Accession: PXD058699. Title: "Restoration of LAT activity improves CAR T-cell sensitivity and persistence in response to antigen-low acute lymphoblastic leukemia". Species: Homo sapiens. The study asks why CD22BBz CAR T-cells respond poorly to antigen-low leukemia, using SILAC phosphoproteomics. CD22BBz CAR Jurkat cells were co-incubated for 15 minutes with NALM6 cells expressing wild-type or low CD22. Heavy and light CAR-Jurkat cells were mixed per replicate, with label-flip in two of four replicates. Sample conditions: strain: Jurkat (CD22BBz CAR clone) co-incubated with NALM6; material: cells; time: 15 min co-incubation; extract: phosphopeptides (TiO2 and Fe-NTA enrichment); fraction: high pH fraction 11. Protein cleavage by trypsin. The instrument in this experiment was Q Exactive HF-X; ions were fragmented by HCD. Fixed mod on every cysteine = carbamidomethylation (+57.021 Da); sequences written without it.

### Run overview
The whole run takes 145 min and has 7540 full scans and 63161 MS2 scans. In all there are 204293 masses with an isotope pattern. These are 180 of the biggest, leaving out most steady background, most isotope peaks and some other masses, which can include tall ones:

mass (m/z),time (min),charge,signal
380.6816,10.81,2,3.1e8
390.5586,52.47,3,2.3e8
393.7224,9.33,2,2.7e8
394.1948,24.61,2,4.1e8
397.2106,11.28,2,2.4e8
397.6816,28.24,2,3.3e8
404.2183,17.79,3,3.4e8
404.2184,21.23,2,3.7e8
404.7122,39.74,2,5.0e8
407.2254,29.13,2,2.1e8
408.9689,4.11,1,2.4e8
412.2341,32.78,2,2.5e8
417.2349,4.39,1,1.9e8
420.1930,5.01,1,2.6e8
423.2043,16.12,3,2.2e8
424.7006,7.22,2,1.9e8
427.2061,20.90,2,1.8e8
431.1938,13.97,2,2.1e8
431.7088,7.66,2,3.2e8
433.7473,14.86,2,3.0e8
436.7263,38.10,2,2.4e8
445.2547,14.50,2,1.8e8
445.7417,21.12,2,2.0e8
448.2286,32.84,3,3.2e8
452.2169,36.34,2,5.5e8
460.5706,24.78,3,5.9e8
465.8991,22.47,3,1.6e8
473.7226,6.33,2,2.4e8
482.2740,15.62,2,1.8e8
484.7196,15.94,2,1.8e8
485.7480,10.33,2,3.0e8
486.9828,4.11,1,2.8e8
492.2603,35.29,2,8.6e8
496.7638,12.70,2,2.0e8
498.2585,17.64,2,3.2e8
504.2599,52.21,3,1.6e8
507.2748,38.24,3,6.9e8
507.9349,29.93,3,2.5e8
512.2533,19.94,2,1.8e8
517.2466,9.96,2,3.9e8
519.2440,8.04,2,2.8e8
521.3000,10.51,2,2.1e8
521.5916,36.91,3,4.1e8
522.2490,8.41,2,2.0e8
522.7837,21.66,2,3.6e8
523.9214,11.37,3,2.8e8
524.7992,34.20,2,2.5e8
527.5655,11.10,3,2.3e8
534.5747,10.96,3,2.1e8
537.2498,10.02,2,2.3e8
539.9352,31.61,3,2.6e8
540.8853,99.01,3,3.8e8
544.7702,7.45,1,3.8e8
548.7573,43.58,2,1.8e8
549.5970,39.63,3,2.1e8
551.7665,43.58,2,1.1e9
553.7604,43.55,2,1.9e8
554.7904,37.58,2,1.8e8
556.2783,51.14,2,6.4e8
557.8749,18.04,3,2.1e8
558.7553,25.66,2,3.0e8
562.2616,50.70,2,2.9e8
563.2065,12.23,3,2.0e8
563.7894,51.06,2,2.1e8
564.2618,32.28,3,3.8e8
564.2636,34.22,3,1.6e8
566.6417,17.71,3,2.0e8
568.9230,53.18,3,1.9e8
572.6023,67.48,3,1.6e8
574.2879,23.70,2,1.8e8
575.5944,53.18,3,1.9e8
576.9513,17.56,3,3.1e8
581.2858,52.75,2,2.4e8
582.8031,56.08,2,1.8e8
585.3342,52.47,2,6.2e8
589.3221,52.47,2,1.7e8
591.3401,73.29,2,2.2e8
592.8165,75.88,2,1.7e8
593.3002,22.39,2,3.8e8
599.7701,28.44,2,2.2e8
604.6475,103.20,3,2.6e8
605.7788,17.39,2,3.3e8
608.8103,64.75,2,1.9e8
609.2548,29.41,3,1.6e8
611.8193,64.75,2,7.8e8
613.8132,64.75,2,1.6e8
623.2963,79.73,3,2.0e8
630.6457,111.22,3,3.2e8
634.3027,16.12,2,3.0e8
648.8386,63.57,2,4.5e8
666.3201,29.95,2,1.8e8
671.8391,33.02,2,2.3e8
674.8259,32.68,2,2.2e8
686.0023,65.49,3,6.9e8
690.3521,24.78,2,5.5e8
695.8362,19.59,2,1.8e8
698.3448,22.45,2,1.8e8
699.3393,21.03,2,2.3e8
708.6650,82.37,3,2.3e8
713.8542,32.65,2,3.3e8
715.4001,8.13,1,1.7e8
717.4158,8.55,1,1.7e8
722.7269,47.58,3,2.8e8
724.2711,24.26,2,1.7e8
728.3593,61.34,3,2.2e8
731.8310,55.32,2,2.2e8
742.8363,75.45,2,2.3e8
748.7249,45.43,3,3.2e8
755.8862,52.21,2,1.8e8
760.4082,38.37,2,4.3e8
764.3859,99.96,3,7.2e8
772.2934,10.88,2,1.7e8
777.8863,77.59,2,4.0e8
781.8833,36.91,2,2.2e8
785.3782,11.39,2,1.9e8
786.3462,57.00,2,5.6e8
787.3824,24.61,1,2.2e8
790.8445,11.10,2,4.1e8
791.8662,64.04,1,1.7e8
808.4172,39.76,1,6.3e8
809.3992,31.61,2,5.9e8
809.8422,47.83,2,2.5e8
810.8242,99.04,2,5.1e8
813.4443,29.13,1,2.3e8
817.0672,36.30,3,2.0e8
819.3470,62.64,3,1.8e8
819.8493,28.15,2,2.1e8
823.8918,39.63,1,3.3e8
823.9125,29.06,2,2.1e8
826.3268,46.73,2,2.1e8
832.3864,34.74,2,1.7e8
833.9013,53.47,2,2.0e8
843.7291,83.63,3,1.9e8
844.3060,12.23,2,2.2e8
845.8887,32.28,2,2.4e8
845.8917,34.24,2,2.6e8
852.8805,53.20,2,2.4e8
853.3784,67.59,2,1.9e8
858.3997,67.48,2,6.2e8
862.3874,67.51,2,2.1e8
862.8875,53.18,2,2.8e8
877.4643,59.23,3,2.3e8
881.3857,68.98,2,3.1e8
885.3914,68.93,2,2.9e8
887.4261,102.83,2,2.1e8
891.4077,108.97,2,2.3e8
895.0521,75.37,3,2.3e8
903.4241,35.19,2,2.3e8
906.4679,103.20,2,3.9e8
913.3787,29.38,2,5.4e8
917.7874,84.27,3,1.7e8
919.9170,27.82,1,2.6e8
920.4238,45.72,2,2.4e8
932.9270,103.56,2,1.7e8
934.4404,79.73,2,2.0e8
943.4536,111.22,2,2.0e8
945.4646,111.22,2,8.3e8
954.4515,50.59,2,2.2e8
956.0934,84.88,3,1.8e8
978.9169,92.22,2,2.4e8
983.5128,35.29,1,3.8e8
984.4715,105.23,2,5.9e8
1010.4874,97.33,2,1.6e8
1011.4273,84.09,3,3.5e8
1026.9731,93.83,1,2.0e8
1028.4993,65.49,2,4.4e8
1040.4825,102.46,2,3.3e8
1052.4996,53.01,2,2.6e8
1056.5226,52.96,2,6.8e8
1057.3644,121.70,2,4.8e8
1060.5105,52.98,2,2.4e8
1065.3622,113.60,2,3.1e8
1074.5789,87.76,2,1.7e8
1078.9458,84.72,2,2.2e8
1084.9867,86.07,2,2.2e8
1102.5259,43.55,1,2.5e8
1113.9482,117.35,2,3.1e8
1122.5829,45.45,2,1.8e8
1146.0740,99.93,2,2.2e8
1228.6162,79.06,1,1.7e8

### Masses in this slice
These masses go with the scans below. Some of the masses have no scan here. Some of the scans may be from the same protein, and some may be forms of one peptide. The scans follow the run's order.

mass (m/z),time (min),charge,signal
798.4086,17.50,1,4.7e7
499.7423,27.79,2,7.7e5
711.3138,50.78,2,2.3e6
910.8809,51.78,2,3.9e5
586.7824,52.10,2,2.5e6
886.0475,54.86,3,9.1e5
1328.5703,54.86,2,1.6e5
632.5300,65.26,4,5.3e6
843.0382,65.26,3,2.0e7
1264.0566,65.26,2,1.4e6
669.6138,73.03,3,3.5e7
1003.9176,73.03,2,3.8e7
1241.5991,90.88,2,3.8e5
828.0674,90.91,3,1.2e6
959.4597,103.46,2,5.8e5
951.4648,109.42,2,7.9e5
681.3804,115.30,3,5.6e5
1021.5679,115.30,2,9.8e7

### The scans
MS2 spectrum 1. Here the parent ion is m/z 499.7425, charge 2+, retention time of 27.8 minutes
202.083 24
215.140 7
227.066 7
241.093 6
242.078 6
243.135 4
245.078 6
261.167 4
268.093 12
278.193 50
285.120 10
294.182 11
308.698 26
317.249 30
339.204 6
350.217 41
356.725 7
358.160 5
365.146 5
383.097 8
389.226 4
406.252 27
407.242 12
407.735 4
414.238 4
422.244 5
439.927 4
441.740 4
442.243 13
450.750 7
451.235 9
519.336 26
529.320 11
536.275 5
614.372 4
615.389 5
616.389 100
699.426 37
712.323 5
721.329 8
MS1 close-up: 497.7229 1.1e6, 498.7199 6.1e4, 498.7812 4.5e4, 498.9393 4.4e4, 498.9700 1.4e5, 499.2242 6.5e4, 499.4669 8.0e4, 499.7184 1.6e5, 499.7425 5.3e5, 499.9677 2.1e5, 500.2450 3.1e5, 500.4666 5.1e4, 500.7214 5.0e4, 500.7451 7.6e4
Peptide call: SNT[Phospho]PLQPR[Label:13C(6)]
How sure: 0.99
Source protein: C-C chemokine receptor-like 2 (CCRL2, O00421)
Ion assignments: y2 (278.193) | y3 (406.252) | y4 (519.336) | y5 (616.389) | y5++ (308.698) | b2 (202.083) | b3 (383.097) | y2-NH3 (261.167) | y3-NH3 (389.226) | y6-H3PO4 (699.426) | y6-H3PO4++ (350.217) | y7-H3PO4++ (407.242) | b3-H3PO4 (285.120) | parent-H3PO4++ (450.750) | int. PLQ (339.204)

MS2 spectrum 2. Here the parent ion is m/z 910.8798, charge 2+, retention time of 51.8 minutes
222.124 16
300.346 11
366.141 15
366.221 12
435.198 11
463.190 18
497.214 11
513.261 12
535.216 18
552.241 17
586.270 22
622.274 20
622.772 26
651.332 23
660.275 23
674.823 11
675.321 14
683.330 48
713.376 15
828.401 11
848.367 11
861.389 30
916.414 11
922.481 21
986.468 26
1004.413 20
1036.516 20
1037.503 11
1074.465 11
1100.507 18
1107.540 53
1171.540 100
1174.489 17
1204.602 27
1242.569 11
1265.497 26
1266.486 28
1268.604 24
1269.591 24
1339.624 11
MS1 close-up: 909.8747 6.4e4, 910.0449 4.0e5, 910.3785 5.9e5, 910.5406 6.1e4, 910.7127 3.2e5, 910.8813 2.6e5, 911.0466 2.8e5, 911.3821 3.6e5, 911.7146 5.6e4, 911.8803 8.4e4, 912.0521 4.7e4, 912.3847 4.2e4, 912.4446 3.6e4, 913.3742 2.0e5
Peptide call: ENAS[Phospho]PAPGTTAEEAM[Oxidation]SR[Label:13C(6)]
How sure: 0.90
Source protein: Large proline-rich protein BAG6 (BAG6, P46379)
Ion assignments: y8 (916.414) | y11 (1171.540) | y11++ (586.270) | y12 (1242.569) | y13 (1339.624) | y11-CH4SO (1107.540) | b6-H3PO4 (552.241)

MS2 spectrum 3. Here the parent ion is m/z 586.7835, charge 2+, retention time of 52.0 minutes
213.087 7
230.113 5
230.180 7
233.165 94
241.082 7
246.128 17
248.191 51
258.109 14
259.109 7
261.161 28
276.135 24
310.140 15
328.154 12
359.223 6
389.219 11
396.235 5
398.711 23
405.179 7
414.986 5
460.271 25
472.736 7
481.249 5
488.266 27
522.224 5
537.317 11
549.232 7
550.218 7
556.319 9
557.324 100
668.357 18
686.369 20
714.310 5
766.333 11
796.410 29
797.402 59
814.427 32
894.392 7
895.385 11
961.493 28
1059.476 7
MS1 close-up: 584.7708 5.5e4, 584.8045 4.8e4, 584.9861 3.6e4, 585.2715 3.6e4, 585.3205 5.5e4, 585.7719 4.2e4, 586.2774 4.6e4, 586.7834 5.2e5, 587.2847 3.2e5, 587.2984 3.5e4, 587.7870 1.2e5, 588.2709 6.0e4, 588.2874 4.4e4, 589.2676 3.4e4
Peptide call: IFQEPT[Phospho]EPK[Label:2H(4)]
How sure: 0.99
Source protein: Ribonucleoside-diphosphate reductase subunit M2 (RRM2, P31350)
Ion assignments: y2 (248.191) | y5++ (328.154) | y8 (1059.476) | b2 (261.161) | b3 (389.219) | y2-H2O (230.180) | y3-H2O (359.223) | y4-H3PO4 (460.271) | y5-H3PO4 (557.324) | y6-H3PO4 (686.369) | y6-H2O (766.333) | y7-H3PO4 (814.427) | y7-H2O (894.392) | y7-NH3 (895.385) | y8-H3PO4 (961.493) | y8-H3PO4++ (481.249) | a2 (233.165) | int. QE-CO (230.113) | int. QE (258.109) | int. FQ (276.135) | int. FQE (405.179)

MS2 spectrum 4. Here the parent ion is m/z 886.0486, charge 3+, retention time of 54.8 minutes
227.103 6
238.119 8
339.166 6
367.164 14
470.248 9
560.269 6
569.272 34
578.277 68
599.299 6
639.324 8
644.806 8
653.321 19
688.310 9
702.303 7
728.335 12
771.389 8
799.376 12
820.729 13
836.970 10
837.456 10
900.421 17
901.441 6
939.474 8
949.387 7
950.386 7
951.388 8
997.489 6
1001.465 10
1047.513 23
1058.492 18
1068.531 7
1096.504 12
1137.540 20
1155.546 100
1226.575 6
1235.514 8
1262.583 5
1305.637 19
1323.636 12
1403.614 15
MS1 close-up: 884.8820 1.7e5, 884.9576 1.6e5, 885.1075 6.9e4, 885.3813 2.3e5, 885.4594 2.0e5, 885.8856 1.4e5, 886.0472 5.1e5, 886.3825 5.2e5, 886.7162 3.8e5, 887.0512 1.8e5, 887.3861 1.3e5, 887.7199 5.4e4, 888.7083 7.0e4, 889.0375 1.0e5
Peptide call: AS[Phospho]PEPQR[Label:13C(6)]ENAS[Phospho]PAPGTTAEEAMSR[Label:13C(6)]
How sure: 0.99
Source protein: Large proline-rich protein BAG6 (BAG6, P46379)
Ion assignments: y4 (470.248) | y5 (599.299) | y6 (728.335) | y7 (799.376) | y8 (900.421) | y9 (1001.465) | y10 (1058.492) | y11 (1155.546) | y11++ (578.277) | y12 (1226.575) | y13 (1323.636) | y20++ (1096.504) | y11-H2O (1137.540) | y11-H2O++ (569.272) | y13-H2O (1305.637) | y13-H2O++ (653.321) | y20-H3PO4++ (1047.513) | b3-H3PO4 (238.119) | b4-H3PO4 (367.164) | b9-H3PO4 (997.489) | b10-H3PO4 (1068.531) | b11-H3PO4 (1235.514) | b13-H3PO4 (1403.614) | b13-H3PO4++ (702.303) | int. PE (227.103)

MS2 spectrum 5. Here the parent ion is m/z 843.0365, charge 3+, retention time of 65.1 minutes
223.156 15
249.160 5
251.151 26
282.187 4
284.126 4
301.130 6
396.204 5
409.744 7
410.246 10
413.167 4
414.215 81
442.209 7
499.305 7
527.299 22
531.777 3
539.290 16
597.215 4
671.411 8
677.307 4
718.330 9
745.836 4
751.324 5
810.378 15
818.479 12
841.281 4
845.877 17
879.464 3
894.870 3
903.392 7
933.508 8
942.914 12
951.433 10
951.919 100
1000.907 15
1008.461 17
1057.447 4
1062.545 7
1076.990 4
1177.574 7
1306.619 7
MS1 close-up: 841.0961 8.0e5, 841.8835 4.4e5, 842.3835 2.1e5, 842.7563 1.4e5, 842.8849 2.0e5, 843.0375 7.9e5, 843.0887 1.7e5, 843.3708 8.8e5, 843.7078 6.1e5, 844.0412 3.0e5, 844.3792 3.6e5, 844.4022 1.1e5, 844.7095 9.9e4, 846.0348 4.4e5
Peptide call: IYHLPDAES[Phospho]DEDEDFK[Label:2H(4)]EQTR[Label:13C(6)]
How sure: 0.99
Source protein: Septin-2 (SEPTIN2, Q15019)
Ion assignments: y2 (282.187) | y3 (410.246) | y4 (539.290) | y5 (671.411) | y6 (818.479) | y6++ (409.744) | y7 (933.508) | y8 (1062.545) | y8++ (531.777) | y9 (1177.574) | y10 (1306.619) | y14++ (894.870) | y16++ (1000.907) | y17++ (1057.447) | b3 (414.215) | b4 (527.299) | y12-H3PO4++ (745.836) | y14-H3PO4++ (845.877) | y15-H3PO4++ (903.392) | y16-H3PO4++ (951.919) | y18-H3PO4++ (1076.990) | b3-H2O (396.204) | a2 (249.160) | a4 (499.305) | parent-H3PO4+++ (810.378) | int. HL-CO (223.156) | int. HL (251.151) | int. PDA (284.126) | int. YH (301.130) | int. PDAE (413.167)

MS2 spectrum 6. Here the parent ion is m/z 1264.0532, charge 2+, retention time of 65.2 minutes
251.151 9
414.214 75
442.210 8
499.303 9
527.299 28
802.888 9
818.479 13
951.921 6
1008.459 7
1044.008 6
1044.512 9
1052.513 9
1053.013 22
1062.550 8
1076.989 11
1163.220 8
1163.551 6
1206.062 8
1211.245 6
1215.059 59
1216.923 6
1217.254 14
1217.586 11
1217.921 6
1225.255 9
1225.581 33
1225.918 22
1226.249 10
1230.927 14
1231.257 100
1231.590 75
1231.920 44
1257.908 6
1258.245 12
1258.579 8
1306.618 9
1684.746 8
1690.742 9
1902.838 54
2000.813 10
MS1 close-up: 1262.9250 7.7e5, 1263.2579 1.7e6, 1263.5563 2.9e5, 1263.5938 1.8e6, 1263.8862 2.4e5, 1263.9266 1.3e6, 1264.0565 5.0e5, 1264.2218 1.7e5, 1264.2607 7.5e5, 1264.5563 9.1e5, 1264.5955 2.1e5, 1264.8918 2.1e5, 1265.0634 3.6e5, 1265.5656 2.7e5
The same neutral mass as scan 5, in a different charge state and at about the same time. The peaks in common include that scan's b3, b4, y6, y8 and y10.
Peptide call: IYHLPDAES[Phospho]DEDEDFK[Label:2H(4)]EQTR[Label:13C(6)]
How sure: 0.90
Source protein: Septin-2 (SEPTIN2, Q15019)
Ion assignments: y6 (818.479) | y8 (1062.550) | y10 (1306.618) | y16 (2000.813) | b3 (414.214) | b4 (527.299) | y14-H3PO4 (1690.742) | y16-H3PO4 (1902.838) | y16-H3PO4++ (951.921) | y18-H3PO4++ (1076.989) | a4 (499.303) | parent-H3PO4++ (1215.059)

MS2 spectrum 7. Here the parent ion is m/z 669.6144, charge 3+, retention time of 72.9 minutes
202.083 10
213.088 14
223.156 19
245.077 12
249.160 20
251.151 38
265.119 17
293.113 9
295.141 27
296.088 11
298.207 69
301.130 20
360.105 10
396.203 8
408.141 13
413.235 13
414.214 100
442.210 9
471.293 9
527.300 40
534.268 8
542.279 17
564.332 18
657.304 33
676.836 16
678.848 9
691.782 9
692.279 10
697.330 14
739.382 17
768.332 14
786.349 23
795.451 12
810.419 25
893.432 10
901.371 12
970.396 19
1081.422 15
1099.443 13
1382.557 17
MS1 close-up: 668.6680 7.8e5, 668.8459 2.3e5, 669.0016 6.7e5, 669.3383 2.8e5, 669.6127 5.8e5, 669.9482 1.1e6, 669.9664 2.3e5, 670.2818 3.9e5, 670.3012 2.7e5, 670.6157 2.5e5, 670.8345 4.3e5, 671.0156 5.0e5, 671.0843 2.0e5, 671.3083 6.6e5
Relative to scan 5, the neutral mass is about 520.27 Da lighter. Recurring here: scan 5's b3 and b4. Shifted by that mass: that scan's y6 to 298.207 (y2 here), y7 to 413.235 (y3 here), y8 to 542.279 (y4 here), y9 to 657.304 (y5 here), y10 to 786.349 (y6 here).
Peptide call: IYHLPDAES[Phospho]DEDEDFK[Label:2H(4)]
How sure: 0.99
Source protein: Septin-2 (SEPTIN2, Q15019)
Ion assignments: y2 (298.207) | y3 (413.235) | y4 (542.279) | y5 (657.304) | y6 (786.349) | y7 (901.371) | b3 (414.214) | b4 (527.300) | b6 (739.382) | b7 (810.419) | y6-H2O (768.332) | y8-H3PO4 (970.396) | y9-H3PO4 (1099.443) | y12-H3PO4 (1382.557) | y12-H3PO4++ (691.782) | b3-H2O (396.203) | a2 (249.160) | int. PD (213.088) | int. HL-CO (223.156) | int. DE (245.077) | int. HL (251.151) | int. YH (301.130) | int. DED (360.105) | y12-H3PO4++ iso1 (692.279)

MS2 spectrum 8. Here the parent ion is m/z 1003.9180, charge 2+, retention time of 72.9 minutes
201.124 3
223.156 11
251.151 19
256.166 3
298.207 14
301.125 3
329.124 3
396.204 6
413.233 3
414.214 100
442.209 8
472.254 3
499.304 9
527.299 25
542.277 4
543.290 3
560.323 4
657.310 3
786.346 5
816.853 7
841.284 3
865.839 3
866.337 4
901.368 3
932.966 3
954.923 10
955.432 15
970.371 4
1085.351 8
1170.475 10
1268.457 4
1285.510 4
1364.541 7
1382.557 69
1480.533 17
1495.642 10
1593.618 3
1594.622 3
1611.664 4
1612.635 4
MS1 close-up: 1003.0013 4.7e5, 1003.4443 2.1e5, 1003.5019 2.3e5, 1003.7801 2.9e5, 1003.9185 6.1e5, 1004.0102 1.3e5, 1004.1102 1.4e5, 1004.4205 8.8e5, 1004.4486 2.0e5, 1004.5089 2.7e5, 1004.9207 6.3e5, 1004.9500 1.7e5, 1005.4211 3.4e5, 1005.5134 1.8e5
The same neutral mass as scan 7, in a different charge state and at about the same time. Shared peaks include that scan's b3, b4, y2, y3, y4, y5, y6 and y7.
Peptide call: IYHLPDAES[Phospho]DEDEDFK[Label:2H(4)]
How sure: 0.99
Source protein: Septin-2 (SEPTIN2, Q15019)
Ion assignments: y2 (298.207) | y3 (413.233) | y4 (542.277) | y5 (657.310) | y6 (786.346) | y7 (901.368) | y10 (1268.457) | y12 (1480.533) | y13 (1593.618) | y14++ (865.839) | b3 (414.214) | b4 (527.299) | y10-H3PO4 (1170.475) | y11-H3PO4 (1285.510) | y12-H3PO4 (1382.557) | y13-H3PO4 (1495.642) | y14-H3PO4++ (816.853) | b3-H2O (396.204) | a4 (499.304) | parent-H3PO4++ (954.923) | int. HL-CO (223.156) | int. HL (251.151) | y14++ iso1 (866.337) | parent-H3PO4++ iso1 (955.432) | y13 iso1 (1594.622)

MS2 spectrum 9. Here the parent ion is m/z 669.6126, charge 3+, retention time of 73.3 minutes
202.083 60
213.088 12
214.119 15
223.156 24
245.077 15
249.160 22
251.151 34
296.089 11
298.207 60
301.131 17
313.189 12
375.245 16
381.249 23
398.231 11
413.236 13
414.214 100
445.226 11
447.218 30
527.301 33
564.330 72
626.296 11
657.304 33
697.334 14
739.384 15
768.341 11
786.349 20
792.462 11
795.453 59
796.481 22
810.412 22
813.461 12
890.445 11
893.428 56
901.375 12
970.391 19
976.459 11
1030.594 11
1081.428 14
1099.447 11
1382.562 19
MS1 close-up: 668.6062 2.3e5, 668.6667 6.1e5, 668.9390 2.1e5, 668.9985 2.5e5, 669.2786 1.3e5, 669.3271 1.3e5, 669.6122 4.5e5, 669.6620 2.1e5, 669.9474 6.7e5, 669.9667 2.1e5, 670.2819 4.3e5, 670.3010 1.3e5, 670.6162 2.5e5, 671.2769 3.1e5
The same precursor as scan 7 and at about the same time. Shared peaks include that scan's b4, b6, b7, y2, y3, y5, y6 and y7.
Peptide call: IYHLPDAES[Phospho]DEDEDFK[Label:2H(4)]
How sure: 0.99
Source protein: Septin-2 (SEPTIN2, Q15019)
Ion assignments: y2 (298.207) | y3 (413.236) | y5 (657.304) | y6 (786.349) | y7 (901.375) | b3 (414.214) | b4 (527.301) | b6 (739.384) | b7 (810.412) | y6-H2O (768.341) | y8-H3PO4 (970.391) | y9-H3PO4 (1099.447) | y12-H3PO4 (1382.562) | a2 (249.160)

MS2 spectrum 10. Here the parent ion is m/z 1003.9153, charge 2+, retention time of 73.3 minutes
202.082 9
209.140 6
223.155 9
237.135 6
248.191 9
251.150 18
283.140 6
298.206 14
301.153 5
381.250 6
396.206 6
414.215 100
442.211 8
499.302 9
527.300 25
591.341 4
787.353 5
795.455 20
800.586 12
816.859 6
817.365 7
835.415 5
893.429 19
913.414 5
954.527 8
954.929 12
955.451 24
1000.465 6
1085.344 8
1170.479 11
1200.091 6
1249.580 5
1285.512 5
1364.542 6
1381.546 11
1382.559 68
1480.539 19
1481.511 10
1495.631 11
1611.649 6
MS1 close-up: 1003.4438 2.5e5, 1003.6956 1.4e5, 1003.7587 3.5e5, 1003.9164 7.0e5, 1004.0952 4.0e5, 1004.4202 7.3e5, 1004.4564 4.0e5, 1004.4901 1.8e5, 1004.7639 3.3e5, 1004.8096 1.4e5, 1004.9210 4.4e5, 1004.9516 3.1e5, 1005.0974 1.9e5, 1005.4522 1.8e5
The same neutral mass as scan 9, at another charge and at about the same time. Recurring here: that scan's b3, b4 and y2.
Peptide call: IYHLPDAES[Phospho]DEDEDFK[Label:2H(4)]
How sure: 0.90
Source protein: Septin-2 (SEPTIN2, Q15019)
Ion assignments: y2 (298.206) | y12 (1480.539) | b3 (414.215) | b4 (527.300) | y10-H3PO4 (1170.479) | y11-H3PO4 (1285.512) | y12-H3PO4 (1382.559) | y13-H3PO4 (1495.631) | y14-H3PO4++ (816.859) | b3-H2O (396.206) | b14-H3PO4 (1611.649) | a4 (499.302) | parent-H3PO4++ (954.929) | int. HL-CO (223.155) | int. HL (251.150) | y14-H3PO4++ iso1 (817.365)

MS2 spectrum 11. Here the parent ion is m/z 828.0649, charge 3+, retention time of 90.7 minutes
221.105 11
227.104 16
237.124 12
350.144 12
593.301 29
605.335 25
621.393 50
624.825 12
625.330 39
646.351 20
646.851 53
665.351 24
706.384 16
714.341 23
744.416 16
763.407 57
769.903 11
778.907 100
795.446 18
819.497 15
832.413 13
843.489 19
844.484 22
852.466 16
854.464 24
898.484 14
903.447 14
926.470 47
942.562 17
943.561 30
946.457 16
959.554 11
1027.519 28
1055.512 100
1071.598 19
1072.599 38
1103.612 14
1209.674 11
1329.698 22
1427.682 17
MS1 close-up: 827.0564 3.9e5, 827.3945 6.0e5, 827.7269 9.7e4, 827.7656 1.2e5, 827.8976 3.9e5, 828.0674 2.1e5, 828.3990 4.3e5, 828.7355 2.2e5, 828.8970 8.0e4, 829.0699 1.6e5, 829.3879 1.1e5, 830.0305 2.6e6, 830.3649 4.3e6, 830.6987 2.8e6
Peptide call: R[Label:13C(6)]SDLDLGYEPEGSAS[Phospho]PTPPYLK[Label:2H(4)]
How sure: 0.80
Close rivals: R[Label:13C(6)]SDLDLGYEPEGS[Phospho]ASPTPPYLK[Label:2H(4)] - 0.05
Source protein: Axin-1 (AXIN1, O15169)
Ion assignments (first sequence): y5 (621.393) | y7 (819.497) | y13 (1427.682) | y13++ (714.341) | b5 (593.301) | b6 (706.384) | b7 (763.407) | b8 (926.470) | b9 (1055.512) | y9-H3PO4 (959.554) | y11-H3PO4 (1103.612) | y13-H3PO4 (1329.698) | y13-H3PO4++ (665.351) | a9 (1027.519) | int. EP (227.104)

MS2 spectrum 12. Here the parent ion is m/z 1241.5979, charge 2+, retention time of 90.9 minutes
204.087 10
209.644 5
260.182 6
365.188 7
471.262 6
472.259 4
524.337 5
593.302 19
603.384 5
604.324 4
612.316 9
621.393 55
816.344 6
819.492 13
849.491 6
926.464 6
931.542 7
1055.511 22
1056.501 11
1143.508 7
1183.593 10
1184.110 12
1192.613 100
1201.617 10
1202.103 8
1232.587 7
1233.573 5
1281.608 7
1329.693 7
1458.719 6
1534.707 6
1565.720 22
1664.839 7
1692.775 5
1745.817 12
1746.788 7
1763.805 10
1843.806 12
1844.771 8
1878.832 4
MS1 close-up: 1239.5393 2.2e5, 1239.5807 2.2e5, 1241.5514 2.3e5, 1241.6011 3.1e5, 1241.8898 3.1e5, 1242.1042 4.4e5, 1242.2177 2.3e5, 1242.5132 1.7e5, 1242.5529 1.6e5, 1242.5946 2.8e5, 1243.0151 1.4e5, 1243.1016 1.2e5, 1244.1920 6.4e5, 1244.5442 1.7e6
Peptide call: R[Label:13C(6)]SDLDLGYEPEGSAS[Phospho]PTPPYLK[Label:2H(4)]
How sure: 0.70
Close rivals: R[Label:13C(6)]SDLDLGYEPEGS[Phospho]ASPTPPYLK[Label:2H(4)] - 0.20
Source protein: Axin-1 (AXIN1, O15169)
Ion assignments (first sequence): y4 (524.337) | y5 (621.393) | y7 (819.492) | b3 (365.188) | b5 (593.302) | b8 (926.464) | b9 (1055.511) | b11 (1281.608) | y13-H3PO4 (1329.693) | b15-H3PO4 (1565.720) | b17-H3PO4 (1763.805) | b17-H2O (1843.806) | b17-NH3 (1844.771) | parent-H3PO4++ (1192.613) | parent-H2O++ (1232.587) | int. PPYL (471.262)

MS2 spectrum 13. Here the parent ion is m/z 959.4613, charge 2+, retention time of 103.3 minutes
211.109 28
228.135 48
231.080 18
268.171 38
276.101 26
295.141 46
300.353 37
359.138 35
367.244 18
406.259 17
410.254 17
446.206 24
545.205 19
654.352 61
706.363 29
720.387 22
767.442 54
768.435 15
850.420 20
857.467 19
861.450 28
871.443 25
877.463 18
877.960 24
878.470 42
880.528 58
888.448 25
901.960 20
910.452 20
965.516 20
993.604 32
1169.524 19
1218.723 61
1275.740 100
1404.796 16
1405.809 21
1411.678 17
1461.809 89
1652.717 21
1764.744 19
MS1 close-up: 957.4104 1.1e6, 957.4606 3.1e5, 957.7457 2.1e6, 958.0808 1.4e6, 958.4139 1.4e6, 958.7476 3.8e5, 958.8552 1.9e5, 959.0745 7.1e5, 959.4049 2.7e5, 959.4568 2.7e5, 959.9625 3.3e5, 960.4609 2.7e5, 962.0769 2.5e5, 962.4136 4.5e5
Peptide call: T[Phospho]M[Oxidation]QGEGPQLLLSEAVSR[Label:13C(6)]
How sure: 0.99
Source protein: Large proline-rich protein BAG6 (BAG6, P46379)
Ion assignments: y2 (268.171) | y3 (367.244) | y6 (654.352) | y7 (767.442) | y8 (880.528) | y9 (993.604) | y11 (1218.723) | y12 (1275.740) | y13 (1404.796) | y14 (1461.809) | b2-H3PO4 (231.080) | b3-H3PO4 (359.138) | b5-H3PO4 (545.205) | parent-H3PO4++ (910.452) | int. M[Oxidation]Q (276.101) | y13 iso1 (1405.809)

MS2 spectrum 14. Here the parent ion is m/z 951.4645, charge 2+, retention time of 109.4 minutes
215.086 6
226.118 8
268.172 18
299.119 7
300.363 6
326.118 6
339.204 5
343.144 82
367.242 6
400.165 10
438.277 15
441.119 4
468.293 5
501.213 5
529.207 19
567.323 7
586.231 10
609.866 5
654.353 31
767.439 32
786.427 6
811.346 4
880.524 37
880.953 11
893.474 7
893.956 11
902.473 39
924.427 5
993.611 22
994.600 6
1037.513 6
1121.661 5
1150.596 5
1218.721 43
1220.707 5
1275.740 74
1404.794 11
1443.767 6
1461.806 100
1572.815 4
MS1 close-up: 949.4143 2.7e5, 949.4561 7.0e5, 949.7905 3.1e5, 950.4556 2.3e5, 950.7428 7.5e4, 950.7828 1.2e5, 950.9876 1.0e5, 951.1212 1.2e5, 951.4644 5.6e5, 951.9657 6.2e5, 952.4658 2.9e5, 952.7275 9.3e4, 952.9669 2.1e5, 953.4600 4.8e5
Relative to scan 13, the neutral mass is about 15.99 Da lighter. The peaks in common include that scan's y6, y7, y8, y9, y11, y12, y13 and y14.
Peptide call: T[Phospho]MQGEGPQLLLSEAVSR[Label:13C(6)]
How sure: 0.99
Source protein: Large proline-rich protein BAG6 (BAG6, P46379)
Ion assignments: y2 (268.172) | y3 (367.242) | y4 (438.277) | y5 (567.323) | y6 (654.353) | y7 (767.439) | y8 (880.524) | y9 (993.611) | y10 (1121.661) | y11 (1218.721) | y11++ (609.866) | y12 (1275.740) | y13 (1404.794) | y14 (1461.806) | b3 (441.119) | y15-H2O++ (786.427) | b2-H3PO4 (215.086) | b3-H3PO4 (343.144) | b4-H3PO4 (400.165) | b5-H3PO4 (529.207) | b6-H3PO4 (586.231) | b8-H3PO4 (811.346) | b9-H3PO4 (924.427) | b10-H3PO4 (1037.513) | b11-H3PO4 (1150.596) | parent-H3PO4++ (902.473) | int. PQ (226.118) | int. PQL (339.204)

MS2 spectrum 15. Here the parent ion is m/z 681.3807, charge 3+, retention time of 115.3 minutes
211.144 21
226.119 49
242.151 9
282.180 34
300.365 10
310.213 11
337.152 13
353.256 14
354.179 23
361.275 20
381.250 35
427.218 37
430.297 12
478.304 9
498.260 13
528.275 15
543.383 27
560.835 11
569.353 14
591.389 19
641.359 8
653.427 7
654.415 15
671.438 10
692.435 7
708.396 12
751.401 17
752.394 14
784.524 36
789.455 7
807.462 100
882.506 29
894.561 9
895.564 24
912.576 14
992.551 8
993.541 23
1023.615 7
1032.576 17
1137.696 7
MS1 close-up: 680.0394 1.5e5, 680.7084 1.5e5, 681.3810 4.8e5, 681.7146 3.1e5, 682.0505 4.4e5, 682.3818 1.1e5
Peptide call: VPLAPITDPQQLQLS[Phospho]PLK[Label:2H(4)]
How sure: 0.98
Source protein: Ribonucleoside-diphosphate reductase subunit M2 (RRM2, P31350)
Ion assignments: y3 (361.275) | y4 (528.275) | y5 (641.359) | y7 (882.506) | b3 (310.213) | b4 (381.250) | b5 (478.304) | b6 (591.389) | b7 (692.435) | b8 (807.462) | b10 (1032.576) | y4-H3PO4 (430.297) | y5-H3PO4 (543.383) | y6-H3PO4 (671.438) | y6-H2O (751.401) | y6-NH3 (752.394) | y7-H3PO4 (784.524) | y8-H3PO4 (912.576) | y8-H2O (992.551) | y8-NH3 (993.541) | y10-H3PO4 (1137.696) | y10-H3PO4++ (569.353) | b8-H2O (789.455) | a4 (353.256) | int. PL (211.144) | int. PQ (226.119) | int. QL (242.151) | int. PLA (282.180) | int. PQQ (354.179) | int. PITD (427.218)

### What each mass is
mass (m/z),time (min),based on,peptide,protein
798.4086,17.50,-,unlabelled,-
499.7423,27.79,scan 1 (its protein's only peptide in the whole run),SNT[Phospho]PLQPR[Label:13C(6)],CCRL2 (rests on one peptide)
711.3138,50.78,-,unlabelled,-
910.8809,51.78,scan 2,ENAS[Phospho]PAPGTTAEEAM[Oxidation]SR[Label:13C(6)],BAG6
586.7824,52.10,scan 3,IFQEPT[Phospho]EPK[Label:2H(4)],RRM2
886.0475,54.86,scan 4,AS[Phospho]PEPQR[Label:13C(6)]ENAS[Phospho]PAPGTTAEEAMSR[Label:13C(6)],BAG6
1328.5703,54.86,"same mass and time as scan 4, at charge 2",AS[Phospho]PEPQR[Label:13C(6)]ENAS[Phospho]PAPGTTAEEAMSR[Label:13C(6)],BAG6
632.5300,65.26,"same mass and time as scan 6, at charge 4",IYHLPDAES[Phospho]DEDEDFK[Label:2H(4)]EQTR[Label:13C(6)],SEPTIN2
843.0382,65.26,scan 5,IYHLPDAES[Phospho]DEDEDFK[Label:2H(4)]EQTR[Label:13C(6)],SEPTIN2
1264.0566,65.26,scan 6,IYHLPDAES[Phospho]DEDEDFK[Label:2H(4)]EQTR[Label:13C(6)],SEPTIN2
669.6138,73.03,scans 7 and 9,IYHLPDAES[Phospho]DEDEDFK[Label:2H(4)],SEPTIN2
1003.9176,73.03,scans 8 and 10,IYHLPDAES[Phospho]DEDEDFK[Label:2H(4)],SEPTIN2
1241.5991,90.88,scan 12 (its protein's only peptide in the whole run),R[Label:13C(6)]SDLDLGYEPEGSAS[Phospho]PTPPYLK[Label:2H(4)] (site uncertain),AXIN1 (rests on one peptide)
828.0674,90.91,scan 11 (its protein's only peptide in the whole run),R[Label:13C(6)]SDLDLGYEPEGSAS[Phospho]PTPPYLK[Label:2H(4)] (site uncertain),AXIN1 (rests on one peptide)
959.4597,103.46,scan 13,T[Phospho]M[Oxidation]QGEGPQLLLSEAVSR[Label:13C(6)],BAG6
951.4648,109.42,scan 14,T[Phospho]MQGEGPQLLLSEAVSR[Label:13C(6)],BAG6
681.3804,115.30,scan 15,VPLAPITDPQQLQLS[Phospho]PLK[Label:2H(4)],RRM2
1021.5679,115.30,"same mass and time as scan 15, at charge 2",VPLAPITDPQQLQLS[Phospho]PLK[Label:2H(4)],RRM2

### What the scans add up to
- Scans 2, 4, 13 and 14: 3 peptides of Large proline-rich protein BAG6 (BAG6, P46379). These scans cover residues 963-986 and 1053-1069 of its 1132 residues.
- Scans 3 and 15: 2 peptides of Ribonucleoside-diphosphate reductase subunit M2 (RRM2, P31350). These scans cover residues 6-23 and 51-59 of its 389 residues.
- Scans 5, 6, 7, 8, 9 and 10: 2 peptides of Septin-2 (SEPTIN2, Q15019). These scans cover residues 210-229 of its 361 residues.